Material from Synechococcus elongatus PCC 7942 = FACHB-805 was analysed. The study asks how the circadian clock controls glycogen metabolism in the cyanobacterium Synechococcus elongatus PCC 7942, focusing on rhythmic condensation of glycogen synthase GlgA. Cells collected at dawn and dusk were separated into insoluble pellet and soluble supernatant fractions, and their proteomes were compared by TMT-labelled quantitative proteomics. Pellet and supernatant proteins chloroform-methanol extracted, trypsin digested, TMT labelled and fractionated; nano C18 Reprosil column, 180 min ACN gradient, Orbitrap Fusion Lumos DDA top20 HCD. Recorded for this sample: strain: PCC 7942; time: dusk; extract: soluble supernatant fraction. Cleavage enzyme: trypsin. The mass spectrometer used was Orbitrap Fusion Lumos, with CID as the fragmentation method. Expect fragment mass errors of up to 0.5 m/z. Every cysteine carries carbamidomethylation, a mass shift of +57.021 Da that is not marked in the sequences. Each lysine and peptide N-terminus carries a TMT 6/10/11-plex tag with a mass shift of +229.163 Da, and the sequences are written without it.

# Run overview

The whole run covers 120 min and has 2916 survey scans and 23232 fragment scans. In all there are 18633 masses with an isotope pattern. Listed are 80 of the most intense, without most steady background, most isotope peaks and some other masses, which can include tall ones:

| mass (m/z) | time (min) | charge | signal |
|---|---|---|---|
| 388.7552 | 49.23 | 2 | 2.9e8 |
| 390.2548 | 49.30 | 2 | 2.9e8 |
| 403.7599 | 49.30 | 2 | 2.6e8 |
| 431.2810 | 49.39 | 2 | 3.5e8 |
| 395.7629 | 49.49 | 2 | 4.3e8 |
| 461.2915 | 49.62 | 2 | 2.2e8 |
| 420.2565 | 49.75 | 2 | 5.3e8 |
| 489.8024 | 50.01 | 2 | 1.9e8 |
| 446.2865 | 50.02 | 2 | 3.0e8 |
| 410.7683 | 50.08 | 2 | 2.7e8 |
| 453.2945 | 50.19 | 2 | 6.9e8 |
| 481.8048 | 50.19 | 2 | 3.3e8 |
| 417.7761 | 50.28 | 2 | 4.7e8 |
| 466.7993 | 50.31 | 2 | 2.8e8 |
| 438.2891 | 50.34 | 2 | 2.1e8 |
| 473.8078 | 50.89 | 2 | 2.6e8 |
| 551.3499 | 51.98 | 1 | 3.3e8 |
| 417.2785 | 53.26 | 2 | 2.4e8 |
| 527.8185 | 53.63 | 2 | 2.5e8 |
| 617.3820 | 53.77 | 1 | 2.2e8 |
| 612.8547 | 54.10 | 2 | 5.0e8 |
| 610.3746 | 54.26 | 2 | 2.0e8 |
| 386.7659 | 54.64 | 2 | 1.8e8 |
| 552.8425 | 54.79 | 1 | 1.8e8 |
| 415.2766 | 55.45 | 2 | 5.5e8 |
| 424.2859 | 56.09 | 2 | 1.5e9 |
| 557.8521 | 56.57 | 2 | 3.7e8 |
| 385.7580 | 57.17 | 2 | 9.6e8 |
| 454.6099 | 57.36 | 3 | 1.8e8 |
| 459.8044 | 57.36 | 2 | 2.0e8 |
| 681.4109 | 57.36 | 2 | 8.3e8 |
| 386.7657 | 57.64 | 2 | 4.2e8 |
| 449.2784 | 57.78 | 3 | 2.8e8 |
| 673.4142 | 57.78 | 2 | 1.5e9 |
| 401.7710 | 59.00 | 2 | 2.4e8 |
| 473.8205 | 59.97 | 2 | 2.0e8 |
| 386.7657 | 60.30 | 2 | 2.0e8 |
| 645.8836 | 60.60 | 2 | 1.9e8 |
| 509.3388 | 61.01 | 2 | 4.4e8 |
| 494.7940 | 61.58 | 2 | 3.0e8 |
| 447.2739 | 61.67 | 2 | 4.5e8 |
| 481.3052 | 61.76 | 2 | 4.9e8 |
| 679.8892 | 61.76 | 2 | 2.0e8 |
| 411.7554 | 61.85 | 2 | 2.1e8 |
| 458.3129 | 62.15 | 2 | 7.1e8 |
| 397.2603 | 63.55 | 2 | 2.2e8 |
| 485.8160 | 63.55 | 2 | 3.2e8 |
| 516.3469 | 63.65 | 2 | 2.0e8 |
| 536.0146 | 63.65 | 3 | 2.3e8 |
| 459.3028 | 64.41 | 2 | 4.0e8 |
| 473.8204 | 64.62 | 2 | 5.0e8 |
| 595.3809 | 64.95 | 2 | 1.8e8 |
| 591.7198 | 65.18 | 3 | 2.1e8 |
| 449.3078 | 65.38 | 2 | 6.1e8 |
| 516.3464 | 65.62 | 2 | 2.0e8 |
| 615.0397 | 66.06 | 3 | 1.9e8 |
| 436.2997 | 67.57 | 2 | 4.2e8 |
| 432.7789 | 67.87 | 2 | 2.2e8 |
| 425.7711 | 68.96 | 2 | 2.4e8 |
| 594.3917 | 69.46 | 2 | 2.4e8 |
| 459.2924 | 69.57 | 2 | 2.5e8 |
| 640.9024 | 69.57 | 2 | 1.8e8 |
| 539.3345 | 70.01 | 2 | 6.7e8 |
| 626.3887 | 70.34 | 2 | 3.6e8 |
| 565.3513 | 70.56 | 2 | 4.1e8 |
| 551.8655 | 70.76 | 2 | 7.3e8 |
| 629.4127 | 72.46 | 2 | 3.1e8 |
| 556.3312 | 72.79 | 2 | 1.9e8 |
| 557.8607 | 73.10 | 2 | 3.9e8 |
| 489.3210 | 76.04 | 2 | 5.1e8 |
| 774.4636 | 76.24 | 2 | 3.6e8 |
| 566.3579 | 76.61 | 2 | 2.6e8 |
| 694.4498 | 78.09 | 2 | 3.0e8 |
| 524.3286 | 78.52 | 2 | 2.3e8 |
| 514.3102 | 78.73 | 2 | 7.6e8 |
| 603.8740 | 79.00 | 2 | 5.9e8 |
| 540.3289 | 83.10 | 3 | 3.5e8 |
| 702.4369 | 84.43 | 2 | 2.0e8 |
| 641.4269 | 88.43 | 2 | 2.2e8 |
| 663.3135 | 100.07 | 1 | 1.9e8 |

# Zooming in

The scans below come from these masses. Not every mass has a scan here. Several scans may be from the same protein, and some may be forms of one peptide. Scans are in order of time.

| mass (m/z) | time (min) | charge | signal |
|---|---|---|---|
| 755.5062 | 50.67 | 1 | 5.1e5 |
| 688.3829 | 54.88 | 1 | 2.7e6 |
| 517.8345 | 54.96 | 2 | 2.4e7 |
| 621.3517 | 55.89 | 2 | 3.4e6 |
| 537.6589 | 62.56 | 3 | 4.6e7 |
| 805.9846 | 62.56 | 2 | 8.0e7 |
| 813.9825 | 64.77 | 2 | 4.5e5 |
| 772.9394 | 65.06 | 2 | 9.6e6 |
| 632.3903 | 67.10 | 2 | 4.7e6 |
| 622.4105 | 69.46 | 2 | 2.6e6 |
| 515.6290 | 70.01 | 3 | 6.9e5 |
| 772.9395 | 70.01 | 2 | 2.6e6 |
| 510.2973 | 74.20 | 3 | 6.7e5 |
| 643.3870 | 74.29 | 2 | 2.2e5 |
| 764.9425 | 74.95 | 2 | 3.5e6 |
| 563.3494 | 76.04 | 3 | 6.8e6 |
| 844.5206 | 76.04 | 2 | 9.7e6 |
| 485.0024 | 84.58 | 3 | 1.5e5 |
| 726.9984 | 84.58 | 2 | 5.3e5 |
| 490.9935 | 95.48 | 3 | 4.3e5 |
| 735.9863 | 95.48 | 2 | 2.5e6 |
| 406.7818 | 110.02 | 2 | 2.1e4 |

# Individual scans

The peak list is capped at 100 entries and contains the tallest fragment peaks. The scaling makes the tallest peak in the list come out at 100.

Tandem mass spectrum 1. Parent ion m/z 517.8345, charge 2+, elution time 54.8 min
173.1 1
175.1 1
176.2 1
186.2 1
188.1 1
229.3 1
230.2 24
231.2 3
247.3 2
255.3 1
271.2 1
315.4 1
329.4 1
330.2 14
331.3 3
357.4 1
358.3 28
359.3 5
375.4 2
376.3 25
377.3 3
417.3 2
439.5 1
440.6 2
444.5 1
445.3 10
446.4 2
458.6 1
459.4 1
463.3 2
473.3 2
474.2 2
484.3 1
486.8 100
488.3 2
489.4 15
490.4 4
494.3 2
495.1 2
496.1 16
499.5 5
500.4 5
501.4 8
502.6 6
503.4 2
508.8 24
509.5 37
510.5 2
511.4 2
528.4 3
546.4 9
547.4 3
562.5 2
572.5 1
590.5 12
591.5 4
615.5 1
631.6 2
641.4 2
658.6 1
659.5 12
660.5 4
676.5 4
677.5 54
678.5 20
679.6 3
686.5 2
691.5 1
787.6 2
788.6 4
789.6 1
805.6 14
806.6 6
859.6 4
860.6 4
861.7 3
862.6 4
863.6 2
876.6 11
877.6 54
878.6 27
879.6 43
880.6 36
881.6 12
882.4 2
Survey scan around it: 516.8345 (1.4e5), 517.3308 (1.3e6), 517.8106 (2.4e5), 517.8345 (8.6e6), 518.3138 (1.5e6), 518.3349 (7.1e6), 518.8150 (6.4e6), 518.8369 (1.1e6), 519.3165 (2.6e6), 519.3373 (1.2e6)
Putative peptide: unassigned

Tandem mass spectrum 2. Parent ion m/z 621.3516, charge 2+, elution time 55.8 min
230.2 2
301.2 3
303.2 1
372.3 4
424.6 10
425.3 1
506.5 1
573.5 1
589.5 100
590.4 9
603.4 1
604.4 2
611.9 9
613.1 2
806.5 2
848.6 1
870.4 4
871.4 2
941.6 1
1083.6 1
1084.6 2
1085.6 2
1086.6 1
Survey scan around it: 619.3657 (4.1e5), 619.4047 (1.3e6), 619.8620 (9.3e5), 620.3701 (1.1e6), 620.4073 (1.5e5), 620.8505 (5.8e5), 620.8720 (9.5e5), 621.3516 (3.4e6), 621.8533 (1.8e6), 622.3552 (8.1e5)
Putative peptide: AAPYSM[Oxidation]K
Reliability: 90%
Peak annotations: parent-H2O 2+ = 611.9; b2 = 372.3; y5 = 870.4; b1 = 301.2; y5 isotope = 871.4

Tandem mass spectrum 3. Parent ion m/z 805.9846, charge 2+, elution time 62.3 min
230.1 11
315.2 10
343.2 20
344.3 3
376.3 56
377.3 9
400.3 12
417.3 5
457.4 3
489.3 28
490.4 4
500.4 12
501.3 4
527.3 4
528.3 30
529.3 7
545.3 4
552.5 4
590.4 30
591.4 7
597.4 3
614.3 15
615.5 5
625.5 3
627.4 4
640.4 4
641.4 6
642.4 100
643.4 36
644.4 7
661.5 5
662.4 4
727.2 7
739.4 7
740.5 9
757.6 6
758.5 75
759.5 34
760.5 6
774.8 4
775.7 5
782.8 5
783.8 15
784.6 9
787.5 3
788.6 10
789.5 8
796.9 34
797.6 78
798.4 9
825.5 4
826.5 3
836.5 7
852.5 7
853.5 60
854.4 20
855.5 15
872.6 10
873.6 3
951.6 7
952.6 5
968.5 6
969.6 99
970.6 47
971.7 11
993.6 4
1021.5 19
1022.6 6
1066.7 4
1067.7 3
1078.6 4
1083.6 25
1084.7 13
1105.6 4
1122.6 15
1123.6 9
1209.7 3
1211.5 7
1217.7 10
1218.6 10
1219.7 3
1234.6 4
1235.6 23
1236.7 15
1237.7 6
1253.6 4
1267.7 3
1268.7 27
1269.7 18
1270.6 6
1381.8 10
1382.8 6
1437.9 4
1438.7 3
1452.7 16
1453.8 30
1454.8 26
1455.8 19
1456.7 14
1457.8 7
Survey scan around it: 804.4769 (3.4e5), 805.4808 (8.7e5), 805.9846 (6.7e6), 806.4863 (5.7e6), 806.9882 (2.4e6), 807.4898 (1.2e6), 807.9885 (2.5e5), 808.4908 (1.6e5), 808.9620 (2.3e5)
Putative peptide: IGQNPNPATIK
Reliability: 99%
Peak annotations: b4 = 642.4; y7 = 969.6; y5 = 758.5; b6 = 853.5; y1 = 376.3; y7 isotope = 970.6; b4 isotope = 643.4; parent-H2O 2+ = 796.9; y5 isotope = 759.5; b3 = 528.3; y3 = 590.4; y2 = 489.3; y10 = 1268.7; y8 = 1083.6; b10 = 1235.6; b1 = 343.2; b6 isotope = 854.4; b8 = 1021.5; y10 isotope = 1269.7; b10 isotope = 1236.7; a4 = 614.3; b9 = 1122.6; y8 isotope = 1084.7; b2 = 400.3; a3 = 500.4; b10-NH3 = 1218.6; b10-H2O = 1217.7; a1 = 315.2; y6 = 872.6; y5-H2O = 740.5; y1 isotope = 377.3; b9 isotope = 1123.6; b5 = 739.4; y7-H2O = 951.6; y3 isotope = 591.4; b3 isotope = 529.3; b6-NH3 = 836.5; b8 isotope = 1022.6; y4 = 661.5; y2 isotope = 490.4; b9-NH3 = 1105.6; b10-NH3 isotope = 1219.7; b4-NH3 = 625.5; y6 isotope = 873.6

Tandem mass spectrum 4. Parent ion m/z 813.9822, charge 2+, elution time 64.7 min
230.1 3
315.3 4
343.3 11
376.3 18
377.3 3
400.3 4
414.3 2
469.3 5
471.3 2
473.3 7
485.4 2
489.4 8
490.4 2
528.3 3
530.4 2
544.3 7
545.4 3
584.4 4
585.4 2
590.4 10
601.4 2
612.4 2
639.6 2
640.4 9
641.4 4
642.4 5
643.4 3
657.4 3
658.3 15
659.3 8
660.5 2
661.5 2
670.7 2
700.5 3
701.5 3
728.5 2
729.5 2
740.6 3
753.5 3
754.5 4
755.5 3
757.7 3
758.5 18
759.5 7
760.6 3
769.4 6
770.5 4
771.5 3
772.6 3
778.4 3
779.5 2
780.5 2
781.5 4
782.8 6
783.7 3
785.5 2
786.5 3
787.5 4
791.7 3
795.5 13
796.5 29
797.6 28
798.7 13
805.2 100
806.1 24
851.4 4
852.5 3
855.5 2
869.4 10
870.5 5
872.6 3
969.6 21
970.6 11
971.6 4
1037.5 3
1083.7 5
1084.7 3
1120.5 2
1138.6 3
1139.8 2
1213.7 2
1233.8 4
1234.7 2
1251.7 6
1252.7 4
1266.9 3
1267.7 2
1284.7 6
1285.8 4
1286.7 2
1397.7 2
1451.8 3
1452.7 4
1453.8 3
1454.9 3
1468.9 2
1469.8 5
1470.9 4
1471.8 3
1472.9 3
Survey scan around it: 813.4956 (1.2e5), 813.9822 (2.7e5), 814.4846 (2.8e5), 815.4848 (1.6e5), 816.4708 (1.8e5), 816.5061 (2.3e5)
Putative peptide: unassigned

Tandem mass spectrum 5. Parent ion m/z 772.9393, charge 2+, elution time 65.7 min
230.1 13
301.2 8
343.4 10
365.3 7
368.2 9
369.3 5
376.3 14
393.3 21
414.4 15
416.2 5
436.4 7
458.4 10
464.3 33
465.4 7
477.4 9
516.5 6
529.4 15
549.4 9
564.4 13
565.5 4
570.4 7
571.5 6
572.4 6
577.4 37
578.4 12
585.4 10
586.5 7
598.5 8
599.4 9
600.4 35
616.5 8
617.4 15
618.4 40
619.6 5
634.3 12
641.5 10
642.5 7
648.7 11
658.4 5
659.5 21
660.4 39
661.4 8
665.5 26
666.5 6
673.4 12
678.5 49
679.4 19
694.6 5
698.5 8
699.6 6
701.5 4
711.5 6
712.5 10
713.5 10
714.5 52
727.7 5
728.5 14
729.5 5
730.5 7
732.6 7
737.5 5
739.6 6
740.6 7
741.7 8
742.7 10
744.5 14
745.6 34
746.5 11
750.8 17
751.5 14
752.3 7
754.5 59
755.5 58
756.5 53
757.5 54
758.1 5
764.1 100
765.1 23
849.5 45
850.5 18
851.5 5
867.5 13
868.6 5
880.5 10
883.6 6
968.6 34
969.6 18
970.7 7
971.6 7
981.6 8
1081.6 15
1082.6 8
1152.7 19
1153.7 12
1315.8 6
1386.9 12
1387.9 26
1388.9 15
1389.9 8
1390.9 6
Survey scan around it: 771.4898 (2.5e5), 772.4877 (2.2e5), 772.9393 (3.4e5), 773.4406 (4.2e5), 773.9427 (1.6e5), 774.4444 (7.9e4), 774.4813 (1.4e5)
Putative peptide: YAITW[Oxidation]TSTK
Reliability: 75%
Peak annotations: parent-H2O 2+ = 764.1; b4 = 678.5; b4-H2O = 660.4; b3 = 577.4; y6 = 968.6; b2 = 464.3; y4 = 665.5; b1 = 393.3; b4 isotope = 679.4; y8 = 1152.7; y6 isotope = 969.6; y7 = 1081.6; y1 = 376.3; y3 = 564.4; y5 = 867.5; b3 isotope = 578.4; y8 isotope = 1153.7; b5 = 880.5; y2 = 477.4; a3 = 549.4; y7 isotope = 1082.6; b6 = 981.6; b4-H2O isotope = 661.4; a1 = 365.3; b2 isotope = 465.4; a2 = 436.4; y4 isotope = 666.5; y5 isotope = 868.6; y3 isotope = 565.5

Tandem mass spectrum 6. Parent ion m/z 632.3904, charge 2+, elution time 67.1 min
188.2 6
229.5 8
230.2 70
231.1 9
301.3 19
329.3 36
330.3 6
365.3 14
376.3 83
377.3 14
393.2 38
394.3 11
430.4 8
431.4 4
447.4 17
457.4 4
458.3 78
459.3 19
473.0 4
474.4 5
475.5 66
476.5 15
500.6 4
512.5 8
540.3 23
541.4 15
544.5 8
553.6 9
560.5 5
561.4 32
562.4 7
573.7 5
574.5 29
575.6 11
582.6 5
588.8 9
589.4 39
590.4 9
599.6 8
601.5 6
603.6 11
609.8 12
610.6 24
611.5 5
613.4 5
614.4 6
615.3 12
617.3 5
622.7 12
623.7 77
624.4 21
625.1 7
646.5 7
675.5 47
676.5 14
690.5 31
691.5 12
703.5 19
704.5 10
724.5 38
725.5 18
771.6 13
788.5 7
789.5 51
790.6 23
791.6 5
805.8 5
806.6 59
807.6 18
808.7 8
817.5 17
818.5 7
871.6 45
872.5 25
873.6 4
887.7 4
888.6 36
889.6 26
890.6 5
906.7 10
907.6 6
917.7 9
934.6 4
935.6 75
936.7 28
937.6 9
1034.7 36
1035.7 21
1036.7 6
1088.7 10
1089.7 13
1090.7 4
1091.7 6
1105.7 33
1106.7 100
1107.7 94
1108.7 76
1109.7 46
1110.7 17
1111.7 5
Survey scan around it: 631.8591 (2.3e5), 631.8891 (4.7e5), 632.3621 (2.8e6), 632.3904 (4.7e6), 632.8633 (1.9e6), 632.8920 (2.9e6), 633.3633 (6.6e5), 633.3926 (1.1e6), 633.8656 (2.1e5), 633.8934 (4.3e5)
Putative peptide: VEMTVVK
Reliability: 99%
Peak annotations: y1 = 376.3; b2 = 458.3; parent-H2O 2+ = 623.7; y6 = 935.6; y2 = 475.5; y5 = 806.6; b5 = 789.5; y4 = 675.5; b3 = 589.4; b6 = 888.6; b1 = 329.3; a3 = 561.4; b4 = 690.5; y3 = 574.5; y6 isotope = 936.7; b6 isotope = 889.6; b5 isotope = 790.6; b2 isotope = 459.3; a1 = 301.3; y5 isotope = 807.6; y2 isotope = 476.5; y4 isotope = 676.5; y1 isotope = 377.3; b4 isotope = 691.5; y3 isotope = 575.6; b3 isotope = 590.4; a2 = 430.4; y5-H2O = 788.5; y2-H2O = 457.4

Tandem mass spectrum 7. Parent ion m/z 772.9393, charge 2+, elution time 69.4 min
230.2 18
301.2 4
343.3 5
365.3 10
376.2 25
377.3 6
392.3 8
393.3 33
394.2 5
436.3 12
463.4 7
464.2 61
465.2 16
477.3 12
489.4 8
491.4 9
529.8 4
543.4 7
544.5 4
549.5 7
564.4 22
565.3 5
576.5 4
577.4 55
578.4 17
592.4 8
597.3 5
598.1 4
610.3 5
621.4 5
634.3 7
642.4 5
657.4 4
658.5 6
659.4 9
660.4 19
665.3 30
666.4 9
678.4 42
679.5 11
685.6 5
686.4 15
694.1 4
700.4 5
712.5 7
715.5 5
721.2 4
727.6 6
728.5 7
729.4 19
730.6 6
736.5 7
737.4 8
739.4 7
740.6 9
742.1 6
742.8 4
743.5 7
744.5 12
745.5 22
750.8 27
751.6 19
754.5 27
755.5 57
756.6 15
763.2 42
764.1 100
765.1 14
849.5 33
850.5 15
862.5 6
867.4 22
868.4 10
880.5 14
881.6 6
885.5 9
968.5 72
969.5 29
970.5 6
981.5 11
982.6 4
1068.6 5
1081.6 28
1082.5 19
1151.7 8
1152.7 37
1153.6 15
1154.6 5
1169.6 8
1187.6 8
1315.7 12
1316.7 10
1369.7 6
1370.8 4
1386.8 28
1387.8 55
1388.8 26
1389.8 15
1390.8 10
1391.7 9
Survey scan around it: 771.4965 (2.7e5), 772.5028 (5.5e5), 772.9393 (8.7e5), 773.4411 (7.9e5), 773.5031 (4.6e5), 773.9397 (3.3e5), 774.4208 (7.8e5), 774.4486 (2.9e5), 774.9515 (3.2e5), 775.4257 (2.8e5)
Putative peptide: YAITW[Oxidation]TSTK
Reliability: 90%
Peak annotations: parent-H2O 2+ = 764.1; y6 = 968.5; b2 = 464.2; b3 = 577.4; b4 = 678.4; y8 = 1152.7; b1 = 393.3; y4 = 665.3; y6 isotope = 969.5; y7 = 1081.6; y1 = 376.2; y5 = 867.4; y3 = 564.4; b4-H2O = 660.4; y7 isotope = 1082.5; b3 isotope = 578.4; b2 isotope = 465.2; y8 isotope = 1153.6; b5 = 880.5; y2 = 477.3; a2 = 436.3; b6 = 981.5; b4 isotope = 679.5; y5 isotope = 868.4; a1 = 365.3; y4 isotope = 666.4; b8 = 1169.6; a3 = 549.5; y1 isotope = 377.3; b5 isotope = 881.6; b5-H2O = 862.5; b1 isotope = 394.2; b7 = 1068.6; y3 isotope = 565.3; b6 isotope = 982.6

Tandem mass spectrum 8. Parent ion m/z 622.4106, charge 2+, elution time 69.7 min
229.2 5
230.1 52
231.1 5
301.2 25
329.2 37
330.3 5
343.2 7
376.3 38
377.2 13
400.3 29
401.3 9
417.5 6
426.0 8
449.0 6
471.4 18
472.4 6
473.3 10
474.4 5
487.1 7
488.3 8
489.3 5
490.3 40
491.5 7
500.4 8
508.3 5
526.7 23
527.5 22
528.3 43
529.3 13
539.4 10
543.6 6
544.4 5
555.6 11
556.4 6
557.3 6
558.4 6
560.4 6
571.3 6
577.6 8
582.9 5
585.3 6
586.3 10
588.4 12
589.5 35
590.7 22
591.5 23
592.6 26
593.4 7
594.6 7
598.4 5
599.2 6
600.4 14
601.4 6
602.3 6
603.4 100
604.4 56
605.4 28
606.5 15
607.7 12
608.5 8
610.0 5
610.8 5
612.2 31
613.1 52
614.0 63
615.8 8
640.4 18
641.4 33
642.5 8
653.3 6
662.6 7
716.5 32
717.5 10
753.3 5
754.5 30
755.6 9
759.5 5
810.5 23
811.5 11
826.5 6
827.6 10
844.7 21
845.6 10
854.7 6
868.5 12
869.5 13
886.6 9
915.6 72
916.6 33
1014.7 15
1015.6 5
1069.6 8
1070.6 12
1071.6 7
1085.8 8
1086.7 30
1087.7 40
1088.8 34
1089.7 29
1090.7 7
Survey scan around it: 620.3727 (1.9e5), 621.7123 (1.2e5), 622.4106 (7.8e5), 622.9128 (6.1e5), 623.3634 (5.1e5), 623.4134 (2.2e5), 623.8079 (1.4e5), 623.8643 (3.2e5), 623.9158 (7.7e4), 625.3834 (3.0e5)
Putative peptide: VAQILNK
Reliability: 99%
Peak annotations: y3 = 603.4; y6 = 915.6; parent-H2O 2+ = 613.1; b3 = 528.3; y2 = 490.3; y1 = 376.3; b1 = 329.2; y6 isotope = 916.6; b4 = 641.4; y4 = 716.5; b5 = 754.5; b2 = 400.3; a1 = 301.2; y5 = 844.7; b3 isotope = 529.3; y1 isotope = 377.2; b6 = 868.5; y2-NH3 = 473.3; y5 isotope = 845.6; y4 isotope = 717.5; b5 isotope = 755.6; b2 isotope = 401.3; a3 = 500.4; b4 isotope = 642.5; y2 isotope = 491.5; y3-H2O = 585.3

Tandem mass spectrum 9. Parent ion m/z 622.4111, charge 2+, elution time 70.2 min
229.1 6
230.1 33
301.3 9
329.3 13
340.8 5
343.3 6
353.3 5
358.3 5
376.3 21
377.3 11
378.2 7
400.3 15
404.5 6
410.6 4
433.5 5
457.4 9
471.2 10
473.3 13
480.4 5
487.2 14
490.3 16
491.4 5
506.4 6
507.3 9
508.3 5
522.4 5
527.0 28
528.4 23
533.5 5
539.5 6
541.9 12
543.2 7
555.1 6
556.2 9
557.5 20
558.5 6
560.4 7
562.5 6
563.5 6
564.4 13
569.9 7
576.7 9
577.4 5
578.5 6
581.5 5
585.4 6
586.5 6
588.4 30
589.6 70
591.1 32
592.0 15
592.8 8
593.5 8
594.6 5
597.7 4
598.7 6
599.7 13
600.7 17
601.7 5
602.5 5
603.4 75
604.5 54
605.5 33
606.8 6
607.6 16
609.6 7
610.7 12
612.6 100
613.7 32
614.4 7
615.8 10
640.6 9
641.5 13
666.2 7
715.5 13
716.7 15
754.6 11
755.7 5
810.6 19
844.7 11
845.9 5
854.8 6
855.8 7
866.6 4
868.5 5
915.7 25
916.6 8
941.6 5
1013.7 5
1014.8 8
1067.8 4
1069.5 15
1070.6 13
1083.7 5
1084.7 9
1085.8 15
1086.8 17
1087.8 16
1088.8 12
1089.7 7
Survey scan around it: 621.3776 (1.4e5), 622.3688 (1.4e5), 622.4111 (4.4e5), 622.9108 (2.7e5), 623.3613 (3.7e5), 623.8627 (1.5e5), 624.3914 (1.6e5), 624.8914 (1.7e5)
The same precursor as scan 8 and at about the same time. Shared peaks include that scan's b5, b6, y1, y2, y3, y4, y5 and y6.
Putative peptide: VAQILNK
Reliability: 99%
Peak annotations: y3 = 603.4; y6 = 915.7; b3 = 528.4; y1 = 376.3; y2 = 490.3; y4 = 716.7; b2 = 400.3; b4 = 641.5; b1 = 329.3; y2-NH3 = 473.3; b5 = 754.6; y5 = 844.7; a1 = 301.3; y6 isotope = 916.6; y3-H2O = 585.4; y2 isotope = 491.4; b5 isotope = 755.7; y1-H2O = 358.3; b6 = 868.5

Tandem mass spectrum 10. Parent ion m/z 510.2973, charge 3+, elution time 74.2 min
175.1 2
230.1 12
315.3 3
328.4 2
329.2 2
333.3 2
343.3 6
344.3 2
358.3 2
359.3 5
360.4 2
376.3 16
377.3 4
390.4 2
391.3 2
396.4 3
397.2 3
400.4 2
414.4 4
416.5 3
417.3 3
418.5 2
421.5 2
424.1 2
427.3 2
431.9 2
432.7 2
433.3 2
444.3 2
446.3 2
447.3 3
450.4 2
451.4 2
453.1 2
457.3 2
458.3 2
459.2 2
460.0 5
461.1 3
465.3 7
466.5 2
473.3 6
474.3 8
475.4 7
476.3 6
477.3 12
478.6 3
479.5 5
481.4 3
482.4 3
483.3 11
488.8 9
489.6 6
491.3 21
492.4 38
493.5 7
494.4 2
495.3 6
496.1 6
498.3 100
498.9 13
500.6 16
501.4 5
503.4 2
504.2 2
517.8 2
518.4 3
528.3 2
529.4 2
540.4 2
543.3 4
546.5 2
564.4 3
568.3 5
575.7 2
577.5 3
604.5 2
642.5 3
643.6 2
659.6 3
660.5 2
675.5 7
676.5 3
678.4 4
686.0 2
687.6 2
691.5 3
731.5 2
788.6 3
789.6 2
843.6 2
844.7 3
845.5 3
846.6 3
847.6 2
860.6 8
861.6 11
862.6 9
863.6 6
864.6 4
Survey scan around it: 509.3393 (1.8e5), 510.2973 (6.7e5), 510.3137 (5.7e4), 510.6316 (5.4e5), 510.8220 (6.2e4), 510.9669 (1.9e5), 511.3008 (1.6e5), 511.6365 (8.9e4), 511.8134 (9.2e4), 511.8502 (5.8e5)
Against scan 7, this peptide measures about 15.99 Da lighter. Shared peaks include scan 7's b4, y1, y2 and y3.
Putative peptide: YAITWTSTK
Reliability: 90%
Peak annotations: y1 = 376.3; y2 = 477.3; b6 2+ = 483.3; y1 isotope = 377.3; b4 = 678.4; y3 = 564.4

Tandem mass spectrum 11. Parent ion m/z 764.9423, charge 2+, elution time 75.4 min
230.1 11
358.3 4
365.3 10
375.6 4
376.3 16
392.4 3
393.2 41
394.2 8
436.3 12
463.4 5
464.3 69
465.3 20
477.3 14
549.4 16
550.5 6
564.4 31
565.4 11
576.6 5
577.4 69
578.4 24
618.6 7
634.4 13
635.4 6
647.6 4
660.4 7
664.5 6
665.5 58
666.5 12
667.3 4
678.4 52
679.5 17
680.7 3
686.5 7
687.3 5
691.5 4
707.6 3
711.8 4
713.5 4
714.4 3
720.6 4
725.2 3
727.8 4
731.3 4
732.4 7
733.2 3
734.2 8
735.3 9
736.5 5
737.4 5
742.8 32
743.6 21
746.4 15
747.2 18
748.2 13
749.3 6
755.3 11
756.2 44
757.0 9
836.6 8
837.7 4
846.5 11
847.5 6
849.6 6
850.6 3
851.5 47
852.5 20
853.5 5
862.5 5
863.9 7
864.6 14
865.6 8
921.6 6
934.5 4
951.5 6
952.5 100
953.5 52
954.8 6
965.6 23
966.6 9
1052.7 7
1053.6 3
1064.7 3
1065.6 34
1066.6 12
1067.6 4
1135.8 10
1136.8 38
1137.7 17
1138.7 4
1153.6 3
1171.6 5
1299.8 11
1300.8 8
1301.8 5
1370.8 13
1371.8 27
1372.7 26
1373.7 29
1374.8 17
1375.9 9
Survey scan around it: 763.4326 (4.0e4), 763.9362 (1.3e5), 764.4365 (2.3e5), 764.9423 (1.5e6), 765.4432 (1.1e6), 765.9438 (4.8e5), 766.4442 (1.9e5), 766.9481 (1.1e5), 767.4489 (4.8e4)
Same neutral mass as scan 10, at another charge. Shared peaks include that scan's b4, y1, y2 and y3.
Putative peptide: YAITWTSTK
Reliability: 99%
Peak annotations: y6 = 952.5; b3 = 577.4; b2 = 464.3; y4 = 665.5; b4 = 678.4; y6 isotope = 953.5; y5 = 851.5; parent-H2O 2+ = 756.2; b1 = 393.2; y8 = 1136.8; y7 = 1065.6; y3 = 564.4; b3 isotope = 578.4; b6 = 965.6; b2 isotope = 465.3; y5 isotope = 852.5; b4 isotope = 679.5; y8 isotope = 1137.7; y1 = 376.3; a3 = 549.4; y2 = 477.3; b5 = 864.6; y4 isotope = 666.5; a2 = 436.3; y7 isotope = 1066.6; b5-H2O = 846.5; y3 isotope = 565.4; a1 = 365.3; b6 isotope = 966.6; b5 isotope = 865.6; b1 isotope = 394.2; b4-H2O = 660.4; b7 = 1052.7; b5-H2O isotope = 847.5; y6-H2O = 934.5; y1-H2O = 358.3; b7 isotope = 1053.6; b8 = 1153.6

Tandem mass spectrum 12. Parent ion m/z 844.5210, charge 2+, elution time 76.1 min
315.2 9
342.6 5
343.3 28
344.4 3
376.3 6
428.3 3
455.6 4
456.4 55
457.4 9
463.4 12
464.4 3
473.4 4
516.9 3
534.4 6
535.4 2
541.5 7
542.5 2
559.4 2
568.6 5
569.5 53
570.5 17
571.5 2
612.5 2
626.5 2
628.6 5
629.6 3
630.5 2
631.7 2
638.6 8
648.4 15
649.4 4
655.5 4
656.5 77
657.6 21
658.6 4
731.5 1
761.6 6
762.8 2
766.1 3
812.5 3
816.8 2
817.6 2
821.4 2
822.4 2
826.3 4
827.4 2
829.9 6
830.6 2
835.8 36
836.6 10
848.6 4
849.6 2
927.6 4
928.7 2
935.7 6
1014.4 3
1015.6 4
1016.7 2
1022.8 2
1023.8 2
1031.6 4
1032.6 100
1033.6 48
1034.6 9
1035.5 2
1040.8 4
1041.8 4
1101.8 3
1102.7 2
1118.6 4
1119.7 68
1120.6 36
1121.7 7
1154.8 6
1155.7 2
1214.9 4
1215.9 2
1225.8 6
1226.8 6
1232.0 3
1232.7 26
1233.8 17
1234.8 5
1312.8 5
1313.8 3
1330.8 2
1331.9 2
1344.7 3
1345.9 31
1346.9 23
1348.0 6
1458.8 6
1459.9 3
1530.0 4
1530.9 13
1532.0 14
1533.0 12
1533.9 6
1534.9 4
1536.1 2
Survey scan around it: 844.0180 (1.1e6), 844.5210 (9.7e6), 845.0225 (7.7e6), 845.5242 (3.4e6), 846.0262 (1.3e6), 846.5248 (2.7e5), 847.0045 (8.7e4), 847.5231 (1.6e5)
Putative peptide: ILLSPSSLNASK
Reliability: 99%
Peak annotations: y8 = 1032.6; b4 = 656.5; y9 = 1119.7; b2 = 456.4; b3 = 569.5; y8 isotope = 1033.6; y9 isotope = 1120.6; parent-H2O 2+ = 835.8; y11 = 1345.9; b1 = 343.3; y10 = 1232.7; y11 isotope = 1346.9; b4 isotope = 657.6; b3 isotope = 570.5; y10 isotope = 1233.8; y4 = 648.4; y2 = 463.4; a1 = 315.2; b2 isotope = 457.4; b4-H2O = 638.6; a3 = 541.5; y5 = 761.6; y7 = 935.7; b9 = 1154.8; y1 = 376.3; y3 = 534.4; b10 = 1225.8; b11 = 1312.8; y4 isotope = 649.4; b8 = 1040.8; y8-NH3 = 1015.6; y6 = 848.6; b7 = 927.6; b8 isotope = 1041.8; b11 isotope = 1313.8; y2 isotope = 464.4; y8 2+ = 516.9; y6 isotope = 849.6; b9 isotope = 1155.7; b8-H2O = 1022.8; y3 isotope = 535.4; y8-NH3 isotope = 1016.7; b7 isotope = 928.7

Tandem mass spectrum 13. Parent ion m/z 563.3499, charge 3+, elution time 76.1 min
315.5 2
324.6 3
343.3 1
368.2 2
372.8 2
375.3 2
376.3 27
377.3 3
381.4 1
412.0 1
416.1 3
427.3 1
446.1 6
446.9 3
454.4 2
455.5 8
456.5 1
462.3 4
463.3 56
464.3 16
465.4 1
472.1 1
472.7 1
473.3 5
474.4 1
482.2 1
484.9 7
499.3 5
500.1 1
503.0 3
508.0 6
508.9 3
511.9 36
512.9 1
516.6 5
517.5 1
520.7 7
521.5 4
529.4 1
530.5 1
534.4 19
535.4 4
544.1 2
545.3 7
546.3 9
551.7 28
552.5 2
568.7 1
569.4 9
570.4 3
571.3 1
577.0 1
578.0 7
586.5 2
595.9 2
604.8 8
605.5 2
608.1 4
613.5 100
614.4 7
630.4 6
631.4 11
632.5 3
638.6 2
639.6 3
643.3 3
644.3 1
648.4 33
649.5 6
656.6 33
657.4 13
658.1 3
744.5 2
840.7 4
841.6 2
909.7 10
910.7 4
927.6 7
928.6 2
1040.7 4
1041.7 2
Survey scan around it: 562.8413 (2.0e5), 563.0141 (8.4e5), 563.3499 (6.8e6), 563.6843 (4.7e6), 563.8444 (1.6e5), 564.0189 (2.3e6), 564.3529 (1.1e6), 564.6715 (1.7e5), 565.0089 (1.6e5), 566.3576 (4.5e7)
Same neutral mass as scan 12, in a different charge state and at about the same time. Recurring here: scan 12's b3, b7, b8, y1, y2, y3 and y4.
Putative peptide: ILLSPSSLNASK
Reliability: 99%
Peak annotations: b10 2+ = 613.5; y2 = 463.3; b8-H2O 2+ = 511.9; y4 = 648.4; b4 or b11 2+ = 656.6; y1 = 376.3; y3 = 534.4; y4-NH3 = 631.4; b7-H2O = 909.7; b3 = 569.4; b7-H2O 2+ = 455.5; b7 = 927.6; b9 2+ = 578.0; y4 isotope = 649.5; y4-H2O = 630.4; b7-H2O isotope = 910.7; b8 = 1040.7; y3 isotope = 535.4; y1 isotope = 377.3; y4-NH3 isotope = 632.5; b3 isotope = 570.4; b7 isotope = 928.6; y5-NH3 = 744.5; b8 isotope = 1041.7

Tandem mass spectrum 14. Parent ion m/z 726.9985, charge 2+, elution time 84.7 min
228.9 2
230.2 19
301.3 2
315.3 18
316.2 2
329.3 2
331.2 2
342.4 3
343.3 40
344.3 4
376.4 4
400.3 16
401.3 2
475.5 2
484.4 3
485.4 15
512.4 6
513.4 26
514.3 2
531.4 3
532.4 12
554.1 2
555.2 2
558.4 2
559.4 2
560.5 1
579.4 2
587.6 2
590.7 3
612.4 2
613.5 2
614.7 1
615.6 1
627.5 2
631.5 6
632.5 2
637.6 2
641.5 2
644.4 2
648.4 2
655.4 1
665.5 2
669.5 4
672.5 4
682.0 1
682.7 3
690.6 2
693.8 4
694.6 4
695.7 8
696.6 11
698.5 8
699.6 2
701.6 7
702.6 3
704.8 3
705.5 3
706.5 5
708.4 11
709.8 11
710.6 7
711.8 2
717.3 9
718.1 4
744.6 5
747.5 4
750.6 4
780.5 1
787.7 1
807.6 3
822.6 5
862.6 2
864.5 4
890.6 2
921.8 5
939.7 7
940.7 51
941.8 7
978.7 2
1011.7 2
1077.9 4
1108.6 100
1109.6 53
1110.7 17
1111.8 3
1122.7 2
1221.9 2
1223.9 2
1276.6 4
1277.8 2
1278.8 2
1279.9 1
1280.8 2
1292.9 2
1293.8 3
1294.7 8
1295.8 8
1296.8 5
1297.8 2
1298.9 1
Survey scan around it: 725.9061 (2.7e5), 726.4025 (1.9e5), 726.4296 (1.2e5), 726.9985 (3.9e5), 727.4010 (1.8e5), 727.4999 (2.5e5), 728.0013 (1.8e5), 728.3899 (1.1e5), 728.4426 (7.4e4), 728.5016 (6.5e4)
Putative peptide: LGIPVIVGVK
Reliability: 99%
Peak annotations: y7 = 940.7; b1 = 343.3; b3 = 513.4; a1 = 315.3; b2 = 400.3; a3 = 485.4; y3 = 532.4; y7 isotope = 941.8; y4 = 631.5; b7 = 921.8; y5 = 744.6; b6 = 822.6; y1 = 376.4; y4-H2O = 613.5; y2 = 475.5; b8 = 978.7; b2 isotope = 401.3; y4 isotope = 632.5

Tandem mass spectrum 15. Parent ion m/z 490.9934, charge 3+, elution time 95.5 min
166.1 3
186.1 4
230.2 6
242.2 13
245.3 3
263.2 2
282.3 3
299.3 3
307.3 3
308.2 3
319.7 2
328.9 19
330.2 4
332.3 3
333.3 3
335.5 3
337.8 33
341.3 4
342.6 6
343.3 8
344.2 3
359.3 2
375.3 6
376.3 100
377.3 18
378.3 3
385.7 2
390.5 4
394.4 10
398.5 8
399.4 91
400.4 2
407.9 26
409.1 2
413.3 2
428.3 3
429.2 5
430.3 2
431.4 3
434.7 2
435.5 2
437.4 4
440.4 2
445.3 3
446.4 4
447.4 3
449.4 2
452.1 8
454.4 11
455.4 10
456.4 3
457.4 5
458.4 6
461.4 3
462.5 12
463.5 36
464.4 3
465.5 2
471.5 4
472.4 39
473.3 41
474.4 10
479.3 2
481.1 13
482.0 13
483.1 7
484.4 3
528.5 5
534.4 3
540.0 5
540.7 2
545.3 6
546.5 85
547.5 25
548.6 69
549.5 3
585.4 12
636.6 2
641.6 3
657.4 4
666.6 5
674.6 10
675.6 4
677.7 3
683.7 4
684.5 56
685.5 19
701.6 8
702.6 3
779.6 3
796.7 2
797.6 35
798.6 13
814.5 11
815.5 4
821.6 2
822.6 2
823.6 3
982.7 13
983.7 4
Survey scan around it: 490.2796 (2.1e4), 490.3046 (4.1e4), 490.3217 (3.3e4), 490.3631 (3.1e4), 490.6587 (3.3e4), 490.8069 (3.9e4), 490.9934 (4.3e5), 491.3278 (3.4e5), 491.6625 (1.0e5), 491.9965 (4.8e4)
Putative peptide: ILEVLQGLK
Reliability: 99%
Peak annotations: y1 = 376.3; b5 2+ = 399.4; y3 = 546.5; b8 2+ = 548.6; b4 = 684.5; y2-NH3 = 472.4; b6 2+ = 463.5; b5 = 797.6; y4 2+ = 337.8; y3 isotope = 547.5; b4 isotope = 685.5; y1 isotope = 377.3; b7 = 982.7; b5 isotope = 798.6; b3 = 585.4; b6-H2O 2+ = 454.4; y4 = 674.6; y5 2+ = 394.4; b1 = 343.3; y3-H2O = 528.5; b7 isotope = 983.7; y4 isotope = 675.6

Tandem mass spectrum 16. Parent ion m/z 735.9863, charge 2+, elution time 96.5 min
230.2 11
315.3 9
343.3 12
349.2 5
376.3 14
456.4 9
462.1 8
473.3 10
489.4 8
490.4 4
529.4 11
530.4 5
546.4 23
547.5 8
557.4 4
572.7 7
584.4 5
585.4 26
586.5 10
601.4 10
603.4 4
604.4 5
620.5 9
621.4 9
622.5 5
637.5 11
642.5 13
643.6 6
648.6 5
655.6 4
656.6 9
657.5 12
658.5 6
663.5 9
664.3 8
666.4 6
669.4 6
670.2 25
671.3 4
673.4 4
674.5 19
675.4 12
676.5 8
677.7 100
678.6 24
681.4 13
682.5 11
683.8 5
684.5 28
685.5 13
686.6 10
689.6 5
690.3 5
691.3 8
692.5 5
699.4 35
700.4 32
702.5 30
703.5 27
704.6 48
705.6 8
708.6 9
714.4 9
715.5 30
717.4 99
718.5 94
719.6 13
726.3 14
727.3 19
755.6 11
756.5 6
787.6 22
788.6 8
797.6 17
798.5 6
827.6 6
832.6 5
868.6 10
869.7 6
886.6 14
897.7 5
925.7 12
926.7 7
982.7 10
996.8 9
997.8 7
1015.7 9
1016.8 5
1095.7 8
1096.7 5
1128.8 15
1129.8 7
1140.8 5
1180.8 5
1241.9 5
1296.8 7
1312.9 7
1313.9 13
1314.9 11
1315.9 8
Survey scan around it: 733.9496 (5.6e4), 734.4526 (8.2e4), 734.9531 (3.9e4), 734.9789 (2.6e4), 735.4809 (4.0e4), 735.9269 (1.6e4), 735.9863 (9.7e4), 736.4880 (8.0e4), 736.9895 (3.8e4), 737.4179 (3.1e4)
Same neutral mass as scan 15, at another charge. Shared peaks include scan 15's b1, b3, b4, b5, b7, y1, y3 and y4.
Putative peptide: ILEVLQGLK
Reliability: 99%
Peak annotations: b4 = 684.5; b3 = 585.4; y3 = 546.4; y5 = 787.6; y4 = 674.5; parent-H2O 2+ = 727.3; b5 = 797.6; y8 = 1128.8; y1 = 376.3; y6 = 886.6; b4 isotope = 685.5; b1 = 343.3; b6 = 925.7; y3-NH3 = 529.4; b7 = 982.7; b3 isotope = 586.5; y6-H2O = 868.6; y7 = 1015.7; a1 = 315.3; b2 = 456.4; y3 isotope = 547.5; y5 isotope = 788.6; b8 = 1095.7; y2 = 489.4; b6 isotope = 926.7; y8 isotope = 1129.8; b5 isotope = 798.5; b4-H2O = 666.4; a6 = 897.7; y7 isotope = 1016.8; y3-NH3 isotope = 530.4; b8 isotope = 1096.7; a3 = 557.4

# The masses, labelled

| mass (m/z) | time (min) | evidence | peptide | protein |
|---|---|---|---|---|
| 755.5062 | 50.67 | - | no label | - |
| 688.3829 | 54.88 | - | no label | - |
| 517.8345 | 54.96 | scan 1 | no label | - |
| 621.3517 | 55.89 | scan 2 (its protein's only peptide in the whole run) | AAPYSM[Oxidation]K | sqdB (rests on one peptide) |
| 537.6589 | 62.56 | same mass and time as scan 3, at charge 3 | IGQNPNPATIK | psaD |
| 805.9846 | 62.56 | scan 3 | IGQNPNPATIK | psaD |
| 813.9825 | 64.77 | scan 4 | no label | - |
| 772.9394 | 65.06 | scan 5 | YAITW[Oxidation]TSTK (uncertain) | psaD, if the peptide is right |
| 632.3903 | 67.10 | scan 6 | VEMTVVK | Pyruvate kinase (Q31S39) |
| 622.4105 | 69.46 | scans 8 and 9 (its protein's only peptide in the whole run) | VAQILNK | Protein splicing (Intein) site (Q31MT0) (rests on one peptide) |
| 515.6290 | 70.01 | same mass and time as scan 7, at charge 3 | YAITW[Oxidation]TSTK | psaD |
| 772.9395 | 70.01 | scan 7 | YAITW[Oxidation]TSTK | psaD |
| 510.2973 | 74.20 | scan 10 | YAITWTSTK | psaD |
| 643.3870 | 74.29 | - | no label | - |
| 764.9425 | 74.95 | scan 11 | YAITWTSTK | psaD |
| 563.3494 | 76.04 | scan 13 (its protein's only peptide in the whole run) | ILLSPSSLNASK | Probable cell division inhibitor MinD (Q31RR7) (rests on one peptide) |
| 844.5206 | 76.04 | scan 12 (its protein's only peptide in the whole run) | ILLSPSSLNASK | Probable cell division inhibitor MinD (Q31RR7) (rests on one peptide) |
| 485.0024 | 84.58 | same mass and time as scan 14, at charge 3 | LGIPVIVGVK | Pyruvate kinase (Q31S39) |
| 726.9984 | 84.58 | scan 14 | LGIPVIVGVK | Pyruvate kinase (Q31S39) |
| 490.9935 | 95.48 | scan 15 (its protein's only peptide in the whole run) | ILEVLQGLK | Ferric uptake regulator, FUR family (Q31Q20) (rests on one peptide) |
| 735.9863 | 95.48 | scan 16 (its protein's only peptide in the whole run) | ILEVLQGLK | Ferric uptake regulator, FUR family (Q31Q20) (rests on one peptide) |
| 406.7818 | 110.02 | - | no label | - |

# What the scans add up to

- Scans 3, 7, 10 and 11: 2 peptides of Photosystem I reaction center subunit II (psaD, P23076). These scans cover residues 29-37 and 123-133 of its 142 residues. Scan 5 may belong here too.
- Scans 6 and 14: 2 peptides of Pyruvate kinase (Synpcc7942_0098, Q31S39). These scans cover residues 134-140 and 548-557 of its 594 residues.